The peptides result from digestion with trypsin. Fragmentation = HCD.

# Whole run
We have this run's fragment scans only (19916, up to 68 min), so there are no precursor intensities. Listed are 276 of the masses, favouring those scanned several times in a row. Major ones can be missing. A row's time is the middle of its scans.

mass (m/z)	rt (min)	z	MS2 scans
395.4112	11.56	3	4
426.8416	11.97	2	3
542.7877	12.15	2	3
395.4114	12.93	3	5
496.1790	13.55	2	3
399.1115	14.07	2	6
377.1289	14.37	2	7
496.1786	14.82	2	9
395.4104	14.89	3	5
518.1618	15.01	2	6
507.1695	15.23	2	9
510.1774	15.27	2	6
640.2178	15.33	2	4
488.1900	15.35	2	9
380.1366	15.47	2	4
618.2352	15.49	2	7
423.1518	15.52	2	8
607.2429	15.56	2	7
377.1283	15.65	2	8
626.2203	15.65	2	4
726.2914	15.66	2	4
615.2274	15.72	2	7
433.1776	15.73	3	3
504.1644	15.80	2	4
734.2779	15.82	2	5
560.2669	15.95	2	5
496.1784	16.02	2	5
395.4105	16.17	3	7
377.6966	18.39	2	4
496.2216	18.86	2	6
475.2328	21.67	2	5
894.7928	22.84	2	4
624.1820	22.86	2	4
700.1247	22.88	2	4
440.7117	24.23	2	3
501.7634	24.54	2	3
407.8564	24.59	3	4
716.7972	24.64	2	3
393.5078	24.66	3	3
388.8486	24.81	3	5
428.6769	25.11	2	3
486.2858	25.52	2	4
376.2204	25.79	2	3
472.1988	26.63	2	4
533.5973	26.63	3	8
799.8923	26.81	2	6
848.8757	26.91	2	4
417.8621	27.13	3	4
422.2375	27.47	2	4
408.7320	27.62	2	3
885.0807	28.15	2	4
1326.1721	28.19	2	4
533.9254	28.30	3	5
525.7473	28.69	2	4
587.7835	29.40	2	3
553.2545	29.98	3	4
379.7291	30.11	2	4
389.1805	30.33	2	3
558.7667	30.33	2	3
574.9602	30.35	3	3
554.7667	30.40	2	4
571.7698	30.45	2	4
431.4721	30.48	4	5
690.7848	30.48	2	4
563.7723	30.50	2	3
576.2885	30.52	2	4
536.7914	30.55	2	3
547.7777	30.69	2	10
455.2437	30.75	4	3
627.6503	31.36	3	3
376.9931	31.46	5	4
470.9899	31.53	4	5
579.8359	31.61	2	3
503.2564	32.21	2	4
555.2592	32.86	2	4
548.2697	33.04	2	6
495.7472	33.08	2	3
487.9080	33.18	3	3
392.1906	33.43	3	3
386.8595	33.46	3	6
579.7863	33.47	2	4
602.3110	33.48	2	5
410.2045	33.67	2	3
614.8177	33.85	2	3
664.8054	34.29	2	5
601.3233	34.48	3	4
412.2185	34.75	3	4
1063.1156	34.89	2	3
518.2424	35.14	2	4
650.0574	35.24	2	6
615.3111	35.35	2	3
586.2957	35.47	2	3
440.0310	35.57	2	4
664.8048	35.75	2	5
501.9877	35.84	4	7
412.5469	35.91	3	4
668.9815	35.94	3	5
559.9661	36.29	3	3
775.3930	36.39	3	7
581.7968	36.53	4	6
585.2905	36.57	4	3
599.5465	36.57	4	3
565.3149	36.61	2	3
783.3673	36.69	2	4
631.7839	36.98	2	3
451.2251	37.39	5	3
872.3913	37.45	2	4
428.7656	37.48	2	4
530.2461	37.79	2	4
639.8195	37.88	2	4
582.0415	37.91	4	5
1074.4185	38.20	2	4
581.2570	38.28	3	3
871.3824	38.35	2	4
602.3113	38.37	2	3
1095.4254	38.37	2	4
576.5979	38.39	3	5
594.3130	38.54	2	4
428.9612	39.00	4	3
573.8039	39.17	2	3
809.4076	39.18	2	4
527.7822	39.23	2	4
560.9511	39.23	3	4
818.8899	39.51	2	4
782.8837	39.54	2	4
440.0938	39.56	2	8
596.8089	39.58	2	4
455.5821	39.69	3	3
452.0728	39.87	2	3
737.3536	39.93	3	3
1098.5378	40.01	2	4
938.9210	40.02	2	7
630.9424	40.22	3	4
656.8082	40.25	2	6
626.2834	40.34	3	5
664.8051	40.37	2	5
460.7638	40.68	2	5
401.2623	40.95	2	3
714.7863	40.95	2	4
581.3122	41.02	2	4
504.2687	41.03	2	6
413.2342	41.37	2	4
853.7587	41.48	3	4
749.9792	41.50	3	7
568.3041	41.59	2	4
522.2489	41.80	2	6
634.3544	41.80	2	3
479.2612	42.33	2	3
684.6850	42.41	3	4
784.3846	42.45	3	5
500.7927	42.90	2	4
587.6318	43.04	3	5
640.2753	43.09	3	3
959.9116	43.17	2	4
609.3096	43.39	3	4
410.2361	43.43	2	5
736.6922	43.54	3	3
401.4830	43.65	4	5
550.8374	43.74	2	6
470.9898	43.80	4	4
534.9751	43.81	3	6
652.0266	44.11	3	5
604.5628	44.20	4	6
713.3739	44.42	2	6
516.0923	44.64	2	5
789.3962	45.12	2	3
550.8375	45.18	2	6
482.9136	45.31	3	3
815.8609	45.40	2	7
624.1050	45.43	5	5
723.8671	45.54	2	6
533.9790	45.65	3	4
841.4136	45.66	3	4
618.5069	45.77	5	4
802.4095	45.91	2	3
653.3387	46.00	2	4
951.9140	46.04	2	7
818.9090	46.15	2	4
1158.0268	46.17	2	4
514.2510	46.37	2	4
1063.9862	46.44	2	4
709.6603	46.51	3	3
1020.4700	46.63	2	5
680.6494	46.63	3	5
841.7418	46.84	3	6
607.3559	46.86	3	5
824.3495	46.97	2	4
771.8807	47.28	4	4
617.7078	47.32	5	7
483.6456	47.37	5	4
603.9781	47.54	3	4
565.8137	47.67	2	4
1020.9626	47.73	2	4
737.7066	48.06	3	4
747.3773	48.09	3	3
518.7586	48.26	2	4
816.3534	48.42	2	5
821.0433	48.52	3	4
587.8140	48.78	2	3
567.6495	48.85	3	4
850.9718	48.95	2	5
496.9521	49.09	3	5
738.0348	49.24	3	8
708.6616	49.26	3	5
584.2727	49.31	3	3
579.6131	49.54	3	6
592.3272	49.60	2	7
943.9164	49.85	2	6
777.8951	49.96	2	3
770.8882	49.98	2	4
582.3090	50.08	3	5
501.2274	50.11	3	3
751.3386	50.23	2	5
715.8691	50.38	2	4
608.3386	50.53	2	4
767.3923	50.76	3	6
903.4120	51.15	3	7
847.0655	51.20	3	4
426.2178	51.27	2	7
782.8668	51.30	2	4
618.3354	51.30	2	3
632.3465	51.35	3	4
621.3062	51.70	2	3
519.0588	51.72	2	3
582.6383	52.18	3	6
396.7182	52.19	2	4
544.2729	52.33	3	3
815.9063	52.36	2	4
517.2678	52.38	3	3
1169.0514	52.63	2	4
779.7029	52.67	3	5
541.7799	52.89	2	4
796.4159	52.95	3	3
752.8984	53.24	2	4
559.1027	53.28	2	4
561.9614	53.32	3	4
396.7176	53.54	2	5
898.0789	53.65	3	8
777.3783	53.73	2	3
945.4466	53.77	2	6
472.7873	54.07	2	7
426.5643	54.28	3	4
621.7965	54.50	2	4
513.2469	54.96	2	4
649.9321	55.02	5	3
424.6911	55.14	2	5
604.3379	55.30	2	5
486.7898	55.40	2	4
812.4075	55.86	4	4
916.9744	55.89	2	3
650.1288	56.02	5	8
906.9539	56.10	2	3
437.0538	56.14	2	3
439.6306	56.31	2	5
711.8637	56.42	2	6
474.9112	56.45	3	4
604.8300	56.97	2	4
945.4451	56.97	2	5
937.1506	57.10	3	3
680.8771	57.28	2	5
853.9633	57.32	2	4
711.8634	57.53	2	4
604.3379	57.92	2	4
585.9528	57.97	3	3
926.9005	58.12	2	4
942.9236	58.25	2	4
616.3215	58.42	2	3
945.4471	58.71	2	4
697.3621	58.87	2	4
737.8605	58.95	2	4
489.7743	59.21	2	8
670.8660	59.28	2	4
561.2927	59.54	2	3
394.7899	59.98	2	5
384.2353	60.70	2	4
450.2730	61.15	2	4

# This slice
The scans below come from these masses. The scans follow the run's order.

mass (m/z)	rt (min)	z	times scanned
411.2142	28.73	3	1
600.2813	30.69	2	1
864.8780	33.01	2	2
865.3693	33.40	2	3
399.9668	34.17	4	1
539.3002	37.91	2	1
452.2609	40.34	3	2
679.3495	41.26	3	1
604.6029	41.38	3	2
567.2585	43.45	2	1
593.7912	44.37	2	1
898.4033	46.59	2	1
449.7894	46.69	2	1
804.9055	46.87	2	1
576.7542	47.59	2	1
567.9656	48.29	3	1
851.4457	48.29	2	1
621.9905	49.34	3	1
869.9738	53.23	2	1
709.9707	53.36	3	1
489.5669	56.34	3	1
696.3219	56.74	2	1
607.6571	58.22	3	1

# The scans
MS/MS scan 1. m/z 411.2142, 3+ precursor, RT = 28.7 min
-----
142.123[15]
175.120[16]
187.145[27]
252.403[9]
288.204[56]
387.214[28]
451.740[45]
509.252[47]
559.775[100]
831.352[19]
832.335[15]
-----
Annotated peaks:
- 175.12: y1
- 288.20: y2
- 387.21: y6^2
- 451.74: y7^2
- 509.25: y8^2
- 559.78: y9^2
- 187.15: a2
Proposed peptide: LTDEERAEIR
Est. probability: 99%

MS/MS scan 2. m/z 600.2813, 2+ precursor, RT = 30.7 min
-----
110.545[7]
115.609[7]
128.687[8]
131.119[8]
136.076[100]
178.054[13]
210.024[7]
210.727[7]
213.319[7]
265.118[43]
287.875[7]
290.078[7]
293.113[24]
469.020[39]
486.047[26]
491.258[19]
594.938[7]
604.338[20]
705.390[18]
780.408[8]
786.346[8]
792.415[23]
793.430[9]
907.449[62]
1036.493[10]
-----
Annotated peaks:
- 491.26: y4
- 604.34: y5
- 705.39: y6
- 792.42: y7
- 907.45: y8
- 1036.49: y9
- 293.11: b2
- 265.12: a2
- 136.08: Imm-Y
Proposed peptide: YEDSTLTTNR
Est. probability: 99%

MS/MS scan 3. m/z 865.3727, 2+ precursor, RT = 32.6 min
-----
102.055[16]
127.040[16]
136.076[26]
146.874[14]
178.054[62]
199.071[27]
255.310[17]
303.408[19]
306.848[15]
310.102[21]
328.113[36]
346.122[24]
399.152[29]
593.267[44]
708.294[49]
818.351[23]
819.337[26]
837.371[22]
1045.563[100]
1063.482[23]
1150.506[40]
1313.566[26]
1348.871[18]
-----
Annotated peaks:
- 593.27: y5
- 708.29: y6
- 1063.48: y9
- 1150.51: y10
- 1313.57: y11
- 346.12: b3
- 199.07: b2-H2O
- 328.11: b3-H2O
- 399.15: b4-H2O
- 102.06: a1
- 136.08: Imm-Y
Proposed peptide: ESEAYSNLQN[Deamidated]C[Carbamidomethyl]TNAK
Est. probability: 85%
Other candidates: other [15%]

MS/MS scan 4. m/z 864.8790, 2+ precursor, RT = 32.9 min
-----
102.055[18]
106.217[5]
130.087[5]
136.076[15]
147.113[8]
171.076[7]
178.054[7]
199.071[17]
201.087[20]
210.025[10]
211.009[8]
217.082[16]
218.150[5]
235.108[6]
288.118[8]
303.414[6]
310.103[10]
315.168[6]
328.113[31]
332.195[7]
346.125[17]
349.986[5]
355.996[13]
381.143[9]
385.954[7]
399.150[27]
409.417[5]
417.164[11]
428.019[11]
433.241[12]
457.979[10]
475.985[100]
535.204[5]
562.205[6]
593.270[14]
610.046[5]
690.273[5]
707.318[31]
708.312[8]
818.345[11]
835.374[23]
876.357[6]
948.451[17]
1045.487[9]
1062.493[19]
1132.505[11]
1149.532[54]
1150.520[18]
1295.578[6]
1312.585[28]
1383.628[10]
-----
Relative to scan 3, this peptide measures about 0.99 Da lighter. Shared peaks include that scan's b3 and y5. Moved by the same mass: scan 3's y6 to 707.32, y9 to 1062.49, y10 to 1149.53, y11 to 1312.59.
Annotated peaks:
- 147.11: y1
- 218.15: y2
- 332.20: y3
- 433.24: y4
- 593.27: y5
- 707.32: y6
- 835.37: y7
- 948.45: y8
- 1062.49: y9
- 1149.53: y10
- 1312.59: y11
- 1383.63: y12
- 217.08: b2
- 346.13: b3
- 417.16: b4
- 130.09: y1-NH3
- 315.17: y3-NH3
- 818.35: y7-NH3
- 1045.49: y9-NH3
- 1132.51: y10-NH3
- 1295.58: y11-NH3
- 199.07: b2-H2O
- 328.11: b3-H2O
- 399.15: b4-H2O
- 562.21: b5-H2O
- 876.36: b8-H2O
- 102.06: a1
- 201.09: internal EA
- 235.11: internal AY
- 288.12: internal SEA
- 136.08: Imm-Y
Proposed peptide: ESEAYSNLQNC[Carbamidomethyl]TNAK
Est. probability: 99%

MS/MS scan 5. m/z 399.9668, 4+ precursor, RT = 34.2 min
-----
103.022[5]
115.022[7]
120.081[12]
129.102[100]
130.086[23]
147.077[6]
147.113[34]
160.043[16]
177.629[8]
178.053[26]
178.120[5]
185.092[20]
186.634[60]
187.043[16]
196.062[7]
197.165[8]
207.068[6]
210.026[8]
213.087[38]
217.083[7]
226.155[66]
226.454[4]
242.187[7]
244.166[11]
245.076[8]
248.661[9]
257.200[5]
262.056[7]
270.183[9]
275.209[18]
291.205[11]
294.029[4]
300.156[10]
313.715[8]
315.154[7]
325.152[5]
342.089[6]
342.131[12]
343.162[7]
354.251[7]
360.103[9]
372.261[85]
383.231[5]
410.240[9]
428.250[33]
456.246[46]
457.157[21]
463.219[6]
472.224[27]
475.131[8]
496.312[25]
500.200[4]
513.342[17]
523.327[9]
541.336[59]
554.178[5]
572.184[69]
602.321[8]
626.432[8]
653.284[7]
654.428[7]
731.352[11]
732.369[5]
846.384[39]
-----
Annotated peaks:
- 147.11: y1
- 275.21: y2
- 372.26: y3
- 186.63: y3^2
- 602.32: y5
- 731.35: y6
- 846.38: y7
- 472.22: y8^2
- 315.15: y8^3
- 242.19: b2
- 428.25: b4
- 541.34: b5
- 654.43: b6
- 129.10: y1-H2O
- 130.09: y1-NH3
- 257.20: y2-H2O
- 354.25: y3-H2O
- 178.12: y3-NH3^2
- 463.22: y8-H2O^2
- 410.24: b4-H2O
- 523.33: b5-H2O
- 513.34: a5
- 300.16: internal ADL
- 342.13: internal PDE
- 360.10: internal DED
- 457.16: internal PDED
- 475.13: internal DEDD
- 572.18: internal PDEDD
Proposed peptide: IKADLIPDEDDPKK
Est. probability: 99%

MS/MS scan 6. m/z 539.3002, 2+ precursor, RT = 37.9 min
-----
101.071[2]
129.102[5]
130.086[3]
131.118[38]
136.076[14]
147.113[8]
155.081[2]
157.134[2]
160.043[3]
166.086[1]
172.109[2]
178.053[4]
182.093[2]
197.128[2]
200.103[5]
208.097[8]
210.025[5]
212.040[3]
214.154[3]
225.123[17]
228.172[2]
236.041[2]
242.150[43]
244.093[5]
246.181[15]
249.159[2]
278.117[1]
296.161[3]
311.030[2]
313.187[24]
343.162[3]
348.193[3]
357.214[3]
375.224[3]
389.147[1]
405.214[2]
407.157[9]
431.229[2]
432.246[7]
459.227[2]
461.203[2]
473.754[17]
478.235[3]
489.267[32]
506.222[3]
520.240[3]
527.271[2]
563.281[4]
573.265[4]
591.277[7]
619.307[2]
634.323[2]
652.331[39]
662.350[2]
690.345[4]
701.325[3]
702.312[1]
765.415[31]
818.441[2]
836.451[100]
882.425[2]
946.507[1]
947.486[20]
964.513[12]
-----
Annotated peaks:
- 147.11: y1
- 246.18: y2
- 375.22: y3
- 432.25: y4
- 489.27: y5
- 652.33: y6
- 765.42: y7
- 836.45: y8
- 964.51: y9
- 242.15: b2
- 313.19: b3
- 129.10: y1-H2O
- 130.09: y1-NH3
- 228.17: y2-H2O
- 357.21: y3-H2O
- 634.32: y6-H2O
- 818.44: y8-H2O
- 946.51: y9-H2O
- 947.49: y9-NH3
- 473.75: y9-H2O^2
- 225.12: b2-NH3
- 296.16: b3-NH3
- 214.15: a2
- 172.11: internal QA-CO
- 200.10: internal QA
- 244.09: internal GGE
- 343.16: internal GGEV
- 348.19: internal ALY
- 405.21: internal ALYG
- 407.16: internal YGGE
- 101.07: Imm-Q
- 136.08: Imm-Y
Proposed peptide: IQALYGGEVK
Est. probability: 99%

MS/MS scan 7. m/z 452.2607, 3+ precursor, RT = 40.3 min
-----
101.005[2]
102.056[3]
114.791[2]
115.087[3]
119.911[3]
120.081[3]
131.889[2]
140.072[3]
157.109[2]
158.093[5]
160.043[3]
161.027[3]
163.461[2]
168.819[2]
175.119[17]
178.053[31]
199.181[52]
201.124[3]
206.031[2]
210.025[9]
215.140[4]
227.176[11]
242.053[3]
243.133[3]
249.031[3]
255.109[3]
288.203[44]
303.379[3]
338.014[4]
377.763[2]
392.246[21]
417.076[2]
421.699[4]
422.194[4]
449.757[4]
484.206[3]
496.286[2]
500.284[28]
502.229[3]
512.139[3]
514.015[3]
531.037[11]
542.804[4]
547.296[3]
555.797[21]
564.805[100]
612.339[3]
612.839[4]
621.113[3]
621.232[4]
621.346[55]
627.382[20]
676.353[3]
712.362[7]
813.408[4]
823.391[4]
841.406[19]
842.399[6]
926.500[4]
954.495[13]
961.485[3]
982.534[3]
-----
Annotated peaks:
- 175.12: y1
- 288.20: y2
- 627.38: y5
- 392.25: y6^2
- 449.76: y7^2
- 500.28: y8^2
- 564.81: y9^2
- 621.35: y10^2
- 227.18: b2
- 157.11: y1-H2O
- 158.09: y1-NH3
- 982.53: y8-NH3
- 555.80: y9-H2O^2
- 612.34: y10-H2O^2
- 612.84: y10-NH3^2
- 199.18: a2
- 215.14: internal LE-CO
- 243.13: internal LE
- 496.29: internal RPLE
- 502.23: internal ETDR
- 102.06: Imm-E
Proposed peptide: LLETDRPLEIR
Est. probability: 99%

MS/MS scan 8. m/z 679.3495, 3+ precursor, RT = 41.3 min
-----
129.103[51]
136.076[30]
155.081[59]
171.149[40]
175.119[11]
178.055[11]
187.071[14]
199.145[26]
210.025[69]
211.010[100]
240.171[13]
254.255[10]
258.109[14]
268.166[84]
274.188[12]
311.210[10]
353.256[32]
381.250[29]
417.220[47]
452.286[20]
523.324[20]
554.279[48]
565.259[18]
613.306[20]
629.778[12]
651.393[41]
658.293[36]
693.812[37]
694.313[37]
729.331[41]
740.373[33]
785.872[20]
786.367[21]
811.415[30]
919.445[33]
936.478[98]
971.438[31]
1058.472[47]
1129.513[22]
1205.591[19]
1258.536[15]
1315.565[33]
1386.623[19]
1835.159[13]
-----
Annotated peaks:
- 175.12: y1
- 417.22: y4
- 554.28: y5
- 740.37: y7
- 811.42: y8
- 971.44: y9
- 1058.47: y10
- 1129.51: y11
- 565.26: y11^2
- 1258.54: y12
- 629.78: y12^2
- 1315.57: y13
- 658.29: y13^2
- 1386.62: y14
- 693.81: y14^2
- 729.33: y15^2
- 785.87: y16^2
- 919.45: y19^2
- 613.31: y19^3
- 199.15: b2
- 171.15: a2
- 155.08: internal PG
- 187.07: internal GE
- 258.11: internal AGE
- 268.17: internal PGL
- 381.25: internal PGLL
- 452.29: internal PGLLA
- 523.32: internal PGLLAA
- 694.31: y14^2+i
- 786.37: y16^2+i
Proposed peptide: VVPGLLAAGEASC[Carbamidomethyl]ASVHGANR
Est. probability: 99%

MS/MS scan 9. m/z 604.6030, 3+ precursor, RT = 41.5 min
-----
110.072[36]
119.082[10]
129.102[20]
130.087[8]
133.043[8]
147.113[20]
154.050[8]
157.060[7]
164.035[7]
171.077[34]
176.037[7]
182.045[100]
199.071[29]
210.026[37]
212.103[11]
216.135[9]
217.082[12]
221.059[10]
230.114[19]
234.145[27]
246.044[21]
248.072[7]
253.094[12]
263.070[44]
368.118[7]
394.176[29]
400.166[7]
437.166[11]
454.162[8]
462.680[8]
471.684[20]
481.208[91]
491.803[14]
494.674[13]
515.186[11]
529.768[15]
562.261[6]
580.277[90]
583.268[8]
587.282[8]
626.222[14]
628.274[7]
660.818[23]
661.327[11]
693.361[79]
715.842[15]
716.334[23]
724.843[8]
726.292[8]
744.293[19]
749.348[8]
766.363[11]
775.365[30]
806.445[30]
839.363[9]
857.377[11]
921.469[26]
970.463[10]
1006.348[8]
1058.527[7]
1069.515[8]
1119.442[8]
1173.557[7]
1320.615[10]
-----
Annotated peaks:
- 147.11: y1
- 234.15: y2
- 394.18: y3
- 481.21: y4
- 580.28: y5
- 693.36: y6
- 806.45: y7
- 921.47: y8
- 1058.53: y9
- 529.77: y9^2
- 1173.56: y10
- 587.28: y10^2
- 1320.62: y11
- 660.82: y11^2
- 724.84: y12^2
- 775.37: y13^2
- 263.07: b2
- 1006.35: b8
- 1119.44: b9
- 129.10: y1-H2O
- 130.09: y1-NH3
- 216.14: y2-H2O
- 562.26: y5-H2O
- 715.84: y12-H2O^2
- 716.33: y12-NH3^2
- 766.36: y13-H2O^2
- 199.07: b2-CH4SO
- 437.17: b7-H2O^2
- 494.67: b8-H2O^2
- 583.27: precursor-CH4SO^3
- 212.10: internal TQ-H2O
- 230.11: internal TQ
- 248.07: internal SC[Carbamidomethyl]
- 253.09: internal DH
- 368.12: internal DHD
- 515.19: internal FDHD
- 110.07: Imm-H
- 133.04: Imm-C(cam)
Proposed peptide: DM[Oxidation]TQFDHDIIVSC[Carbamidomethyl]SK
Est. probability: 99%

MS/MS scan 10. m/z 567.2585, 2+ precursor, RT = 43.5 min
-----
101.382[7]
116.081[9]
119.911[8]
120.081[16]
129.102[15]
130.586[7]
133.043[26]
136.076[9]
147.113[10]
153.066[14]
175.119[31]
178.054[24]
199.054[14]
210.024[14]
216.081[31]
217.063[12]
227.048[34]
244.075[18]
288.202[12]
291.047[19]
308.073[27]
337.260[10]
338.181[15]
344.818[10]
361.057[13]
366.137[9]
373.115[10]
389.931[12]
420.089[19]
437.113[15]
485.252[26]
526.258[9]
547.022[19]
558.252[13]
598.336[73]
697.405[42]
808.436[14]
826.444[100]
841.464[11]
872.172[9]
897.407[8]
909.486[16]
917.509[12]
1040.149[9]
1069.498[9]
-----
Annotated peaks:
- 175.12: y1
- 338.18: y2
- 485.25: y3
- 598.34: y4
- 697.41: y5
- 826.44: y6
- 308.07: b2
- 437.11: b3
- 808.44: y6-H2O
- 909.49: y7-CH4SO
- 244.08: b2-CH4SO
- 373.12: b3-CH4SO
- 133.04: a1
- 558.25: precursor-H2O^2
- 120.08: Imm-F
- 136.08: Imm-Y
Proposed peptide: C[Carbamidomethyl]M[Oxidation]EVLFYR
Est. probability: 99%

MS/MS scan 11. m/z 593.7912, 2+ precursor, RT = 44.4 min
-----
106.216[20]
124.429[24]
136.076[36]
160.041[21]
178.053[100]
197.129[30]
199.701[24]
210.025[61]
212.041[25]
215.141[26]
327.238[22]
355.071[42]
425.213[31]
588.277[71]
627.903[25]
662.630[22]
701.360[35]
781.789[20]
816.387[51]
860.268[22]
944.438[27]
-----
Annotated peaks:
- 425.21: y3
- 588.28: y4
- 701.36: y5
- 816.39: y6
- 944.44: y7
- 215.14: a2
- 136.08: Imm-Y
Proposed peptide: ELQDLYSYR
Est. probability: 99%

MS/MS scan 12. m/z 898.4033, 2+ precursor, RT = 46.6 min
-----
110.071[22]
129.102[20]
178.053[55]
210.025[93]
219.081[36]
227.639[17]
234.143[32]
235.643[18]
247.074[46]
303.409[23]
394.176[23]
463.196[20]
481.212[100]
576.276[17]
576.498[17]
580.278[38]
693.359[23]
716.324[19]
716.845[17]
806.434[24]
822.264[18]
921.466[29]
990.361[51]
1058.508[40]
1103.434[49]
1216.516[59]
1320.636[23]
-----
Relative to scan 9, this peptide measures about 16.00 Da lighter. Shared peaks include that scan's y2, y3, y4, y5, y6, y7, y8 and y11. Moved by the same mass: scan 9's b2 to 247.07, b8 to 990.36, b9 to 1103.43.
Annotated peaks:
- 234.14: y2
- 394.18: y3
- 481.21: y4
- 580.28: y5
- 693.36: y6
- 806.43: y7
- 921.47: y8
- 1320.64: y11
- 247.07: b2
- 990.36: b8
- 1103.43: b9
- 1216.52: b10
- 129.10: y1-H2O
- 463.20: y4-H2O
- 716.32: y12-NH3^2
- 219.08: a2
- 110.07: Imm-H
Proposed peptide: DMTQFDHDIIVSC[Carbamidomethyl]SK
Est. probability: 99%

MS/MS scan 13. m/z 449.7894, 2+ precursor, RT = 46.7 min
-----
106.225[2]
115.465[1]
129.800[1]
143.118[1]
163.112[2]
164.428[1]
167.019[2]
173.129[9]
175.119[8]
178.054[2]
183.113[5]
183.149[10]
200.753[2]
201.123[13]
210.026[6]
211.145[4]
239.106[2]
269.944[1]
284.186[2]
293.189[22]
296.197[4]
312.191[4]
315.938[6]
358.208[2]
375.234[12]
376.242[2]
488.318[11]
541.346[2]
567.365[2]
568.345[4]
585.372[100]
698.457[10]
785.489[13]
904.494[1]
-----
Annotated peaks:
- 175.12: y1
- 375.23: y3
- 488.32: y4
- 585.37: y5
- 293.19: y5^2
- 698.46: y6
- 785.49: y7
- 201.12: b2
- 358.21: y3-NH3
- 567.37: y5-H2O
- 568.35: y5-NH3
- 284.19: y5-H2O^2
- 183.11: b2-H2O
- 296.20: b3-H2O
- 173.13: a2
- 183.15: internal IP-CO
- 211.15: internal IP
- 312.19: internal PIT
Proposed peptide: LSIPITVR
Est. probability: 99%

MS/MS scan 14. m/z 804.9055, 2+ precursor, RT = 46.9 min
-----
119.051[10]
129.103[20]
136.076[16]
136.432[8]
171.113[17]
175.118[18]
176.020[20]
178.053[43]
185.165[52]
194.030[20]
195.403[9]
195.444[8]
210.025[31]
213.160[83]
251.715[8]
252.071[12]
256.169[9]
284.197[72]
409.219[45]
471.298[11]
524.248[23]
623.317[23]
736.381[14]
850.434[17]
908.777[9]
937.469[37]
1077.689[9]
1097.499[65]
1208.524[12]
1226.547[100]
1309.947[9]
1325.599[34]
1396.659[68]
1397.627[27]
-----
Annotated peaks:
- 175.12: y1
- 409.22: y3
- 524.25: y4
- 623.32: y5
- 850.43: y7
- 937.47: y8
- 1097.50: y9
- 1226.55: y10
- 1325.60: y11
- 1396.66: y12
- 213.16: b2
- 284.20: b3
- 1208.52: y10-H2O
- 185.17: a2
- 171.11: internal AV
- 136.08: Imm-Y
Proposed peptide: VIAVEC[Carbamidomethyl]SNIVDYAR
Est. probability: 99%

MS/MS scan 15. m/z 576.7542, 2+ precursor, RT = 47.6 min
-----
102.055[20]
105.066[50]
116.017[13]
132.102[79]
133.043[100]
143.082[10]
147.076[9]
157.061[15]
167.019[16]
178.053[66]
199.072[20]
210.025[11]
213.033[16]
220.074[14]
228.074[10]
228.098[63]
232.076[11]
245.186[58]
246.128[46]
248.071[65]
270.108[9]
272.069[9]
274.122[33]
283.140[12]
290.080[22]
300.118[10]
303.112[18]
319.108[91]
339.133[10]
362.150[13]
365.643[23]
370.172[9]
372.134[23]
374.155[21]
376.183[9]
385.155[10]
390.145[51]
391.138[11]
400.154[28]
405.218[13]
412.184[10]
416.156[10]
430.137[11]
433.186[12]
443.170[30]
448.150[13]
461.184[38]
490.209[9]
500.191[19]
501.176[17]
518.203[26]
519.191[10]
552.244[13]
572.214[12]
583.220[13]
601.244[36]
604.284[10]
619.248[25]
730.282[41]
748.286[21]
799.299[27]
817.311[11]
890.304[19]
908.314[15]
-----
Annotated peaks:
- 132.10: y1
- 245.19: y2
- 405.22: y3
- 248.07: b2
- 319.11: b3
- 390.15: b4
- 461.18: b5
- 518.20: b6
- 619.25: b7
- 372.13: b4-H2O
- 443.17: b5-H2O
- 500.19: b6-H2O
- 601.24: b7-H2O
- 730.28: b8-H2O
- 220.07: a2
- 362.15: a4
- 433.19: a5
- 490.21: a6
- 143.08: internal AA
- 232.08: internal C[Carbamidomethyl]A
- 246.13: internal C[Carbamidomethyl]L-CO
- 272.07: internal EC[Carbamidomethyl]-H2O
- 274.12: internal C[Carbamidomethyl]L
- 290.08: internal EC[Carbamidomethyl]
- 303.11: internal C[Carbamidomethyl]AA
- 448.15: internal GTEC[Carbamidomethyl]
- 102.06: Imm-E
- 133.04: Imm-C(cam)
Proposed peptide: SC[Carbamidomethyl]AAAGTEC[Carbamidomethyl]LI
Est. probability: 99%

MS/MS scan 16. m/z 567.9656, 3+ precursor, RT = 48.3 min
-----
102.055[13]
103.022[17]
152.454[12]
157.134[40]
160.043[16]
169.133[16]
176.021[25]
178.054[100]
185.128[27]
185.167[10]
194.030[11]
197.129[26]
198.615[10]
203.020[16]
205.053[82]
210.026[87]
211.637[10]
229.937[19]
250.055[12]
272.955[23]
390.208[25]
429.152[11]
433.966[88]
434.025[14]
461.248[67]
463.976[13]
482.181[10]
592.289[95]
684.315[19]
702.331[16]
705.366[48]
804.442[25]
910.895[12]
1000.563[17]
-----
Annotated peaks:
- 390.21: y3
- 461.25: y4
- 592.29: y5
- 705.37: y6
- 804.44: y7
- 1000.56: y9
- 185.13: b2
- 702.33: b7
- 684.32: b7-H2O
- 157.13: a2
- 102.06: Imm-E
Proposed peptide: ALESETAPVVIMATNR
Est. probability: 90%

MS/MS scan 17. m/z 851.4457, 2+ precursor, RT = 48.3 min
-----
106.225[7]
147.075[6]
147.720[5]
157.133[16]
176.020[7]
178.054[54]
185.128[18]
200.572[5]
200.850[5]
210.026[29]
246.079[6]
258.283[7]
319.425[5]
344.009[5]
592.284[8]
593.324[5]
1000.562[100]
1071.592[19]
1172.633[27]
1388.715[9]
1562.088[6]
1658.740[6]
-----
The same neutral mass as scan 16, at another charge and at about the same time. The peaks in common include scan 16's b2, y5 and y9.
Annotated peaks:
- 592.28: y5
- 1000.56: y9
- 1071.59: y10
- 1172.63: y11
- 1388.72: y13
- 185.13: b2
- 157.13: a2
Proposed peptide: ALESETAPVVIMATNR
Est. probability: 90%

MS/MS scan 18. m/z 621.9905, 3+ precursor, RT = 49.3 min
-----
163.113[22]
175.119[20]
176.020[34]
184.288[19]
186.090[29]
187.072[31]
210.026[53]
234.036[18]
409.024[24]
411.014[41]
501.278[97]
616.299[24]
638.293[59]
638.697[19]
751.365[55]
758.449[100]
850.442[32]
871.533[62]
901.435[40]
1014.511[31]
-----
Annotated peaks:
- 175.12: y1
- 501.28: y5
- 616.30: y6
- 901.44: y9
- 1014.51: y10
- 638.29: b6
- 751.37: b7
- 850.44: b8
- 187.07: internal AD
Proposed peptide: DHASVQLVIADVDPATGR
Est. probability: 90%

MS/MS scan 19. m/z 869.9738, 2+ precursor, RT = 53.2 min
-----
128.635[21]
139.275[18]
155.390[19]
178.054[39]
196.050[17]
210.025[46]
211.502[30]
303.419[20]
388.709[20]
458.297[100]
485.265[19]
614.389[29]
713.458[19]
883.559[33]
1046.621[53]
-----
Annotated peaks:
- 458.30: y4
- 614.39: y6
- 713.46: y7
- 883.56: y9
- 1046.62: y10
Proposed peptide: YGGTNTVYGIVGVPTLK
Est. probability: 90%

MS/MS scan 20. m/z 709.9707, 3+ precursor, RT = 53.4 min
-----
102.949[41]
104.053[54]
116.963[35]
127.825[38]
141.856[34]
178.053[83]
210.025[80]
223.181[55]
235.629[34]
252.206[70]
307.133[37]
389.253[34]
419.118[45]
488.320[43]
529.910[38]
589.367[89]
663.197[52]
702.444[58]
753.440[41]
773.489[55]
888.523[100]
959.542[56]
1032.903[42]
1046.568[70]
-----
Annotated peaks:
- 389.25: y3
- 488.32: y4
- 589.37: y5
- 702.44: y6
- 773.49: y7
- 888.52: y8
- 959.54: y9
- 1046.57: y10
- 419.12: b3
- 663.20: b5
- 104.05: Imm-M
Proposed peptide: C[Carbamidomethyl]EEEDC[Carbamidomethyl]QMSADALTVLTR
Est. probability: 99%

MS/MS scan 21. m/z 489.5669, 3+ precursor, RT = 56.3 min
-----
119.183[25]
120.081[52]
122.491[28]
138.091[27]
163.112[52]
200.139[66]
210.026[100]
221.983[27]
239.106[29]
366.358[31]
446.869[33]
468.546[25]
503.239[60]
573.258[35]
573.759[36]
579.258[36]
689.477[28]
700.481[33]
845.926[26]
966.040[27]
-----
Annotated peaks: no assignments
Proposed peptide: none found

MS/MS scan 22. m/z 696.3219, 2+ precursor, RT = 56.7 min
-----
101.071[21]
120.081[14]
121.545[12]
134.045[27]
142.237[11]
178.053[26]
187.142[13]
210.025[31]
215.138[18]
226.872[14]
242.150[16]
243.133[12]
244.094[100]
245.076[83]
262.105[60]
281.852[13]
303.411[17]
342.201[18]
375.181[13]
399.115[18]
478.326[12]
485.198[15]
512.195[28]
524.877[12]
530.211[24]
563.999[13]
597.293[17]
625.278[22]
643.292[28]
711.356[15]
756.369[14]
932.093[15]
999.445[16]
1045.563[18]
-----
Annotated peaks:
- 134.05: y1
- 262.11: y2
- 375.18: y3
- 243.13: b2
- 530.21: b5
- 643.29: b6
- 756.37: b7
- 244.09: y2-H2O
- 245.08: y2-NH3
- 512.20: b5-H2O
- 625.28: b6-H2O
- 999.45: b9-H2O
- 215.14: a2
- 242.15: internal IQ
- 342.20: internal DLI
- 101.07: Imm-Q
Proposed peptide: LEGDDLIC[Carbamidomethyl]TIQD
Est. probability: 99%

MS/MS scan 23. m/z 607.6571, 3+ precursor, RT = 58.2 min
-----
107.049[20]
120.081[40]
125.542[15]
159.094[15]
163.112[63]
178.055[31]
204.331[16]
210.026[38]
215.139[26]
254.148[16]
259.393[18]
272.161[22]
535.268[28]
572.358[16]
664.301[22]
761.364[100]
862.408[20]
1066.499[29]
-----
Annotated peaks:
- 535.27: y4
- 664.30: y5
- 761.36: y6
- 862.41: y7
- 1066.50: y9
- 272.16: b3
- 254.15: b3-H2O
- 120.08: Imm-F
Proposed peptide: ASIILSGLGFTPEMQTR
Est. probability: 90%

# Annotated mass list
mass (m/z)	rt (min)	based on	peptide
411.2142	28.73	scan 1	LTDEERAEIR
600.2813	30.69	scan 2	YEDSTLTTNR
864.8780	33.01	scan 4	ESEAYSNLQNC[Carbamidomethyl]TNAK
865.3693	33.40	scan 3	ESEAYSNLQN[Deamidated]C[Carbamidomethyl]TNAK
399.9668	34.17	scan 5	IKADLIPDEDDPKK
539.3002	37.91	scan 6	IQALYGGEVK
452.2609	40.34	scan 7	LLETDRPLEIR
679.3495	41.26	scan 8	VVPGLLAAGEASC[Carbamidomethyl]ASVHGANR
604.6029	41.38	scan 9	DM[Oxidation]TQFDHDIIVSC[Carbamidomethyl]SK
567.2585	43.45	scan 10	C[Carbamidomethyl]M[Oxidation]EVLFYR
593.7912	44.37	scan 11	ELQDLYSYR
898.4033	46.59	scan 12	DMTQFDHDIIVSC[Carbamidomethyl]SK
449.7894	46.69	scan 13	LSIPITVR
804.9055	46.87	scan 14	VIAVEC[Carbamidomethyl]SNIVDYAR
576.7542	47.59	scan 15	SC[Carbamidomethyl]AAAGTEC[Carbamidomethyl]LI
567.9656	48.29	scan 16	ALESETAPVVIMATNR
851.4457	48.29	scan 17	ALESETAPVVIMATNR
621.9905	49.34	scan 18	DHASVQLVIADVDPATGR
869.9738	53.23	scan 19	YGGTNTVYGIVGVPTLK
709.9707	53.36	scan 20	C[Carbamidomethyl]EEEDC[Carbamidomethyl]QMSADALTVLTR
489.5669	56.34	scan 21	no label
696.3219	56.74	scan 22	LEGDDLIC[Carbamidomethyl]TIQD
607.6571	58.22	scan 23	ASIILSGLGFTPEMQTR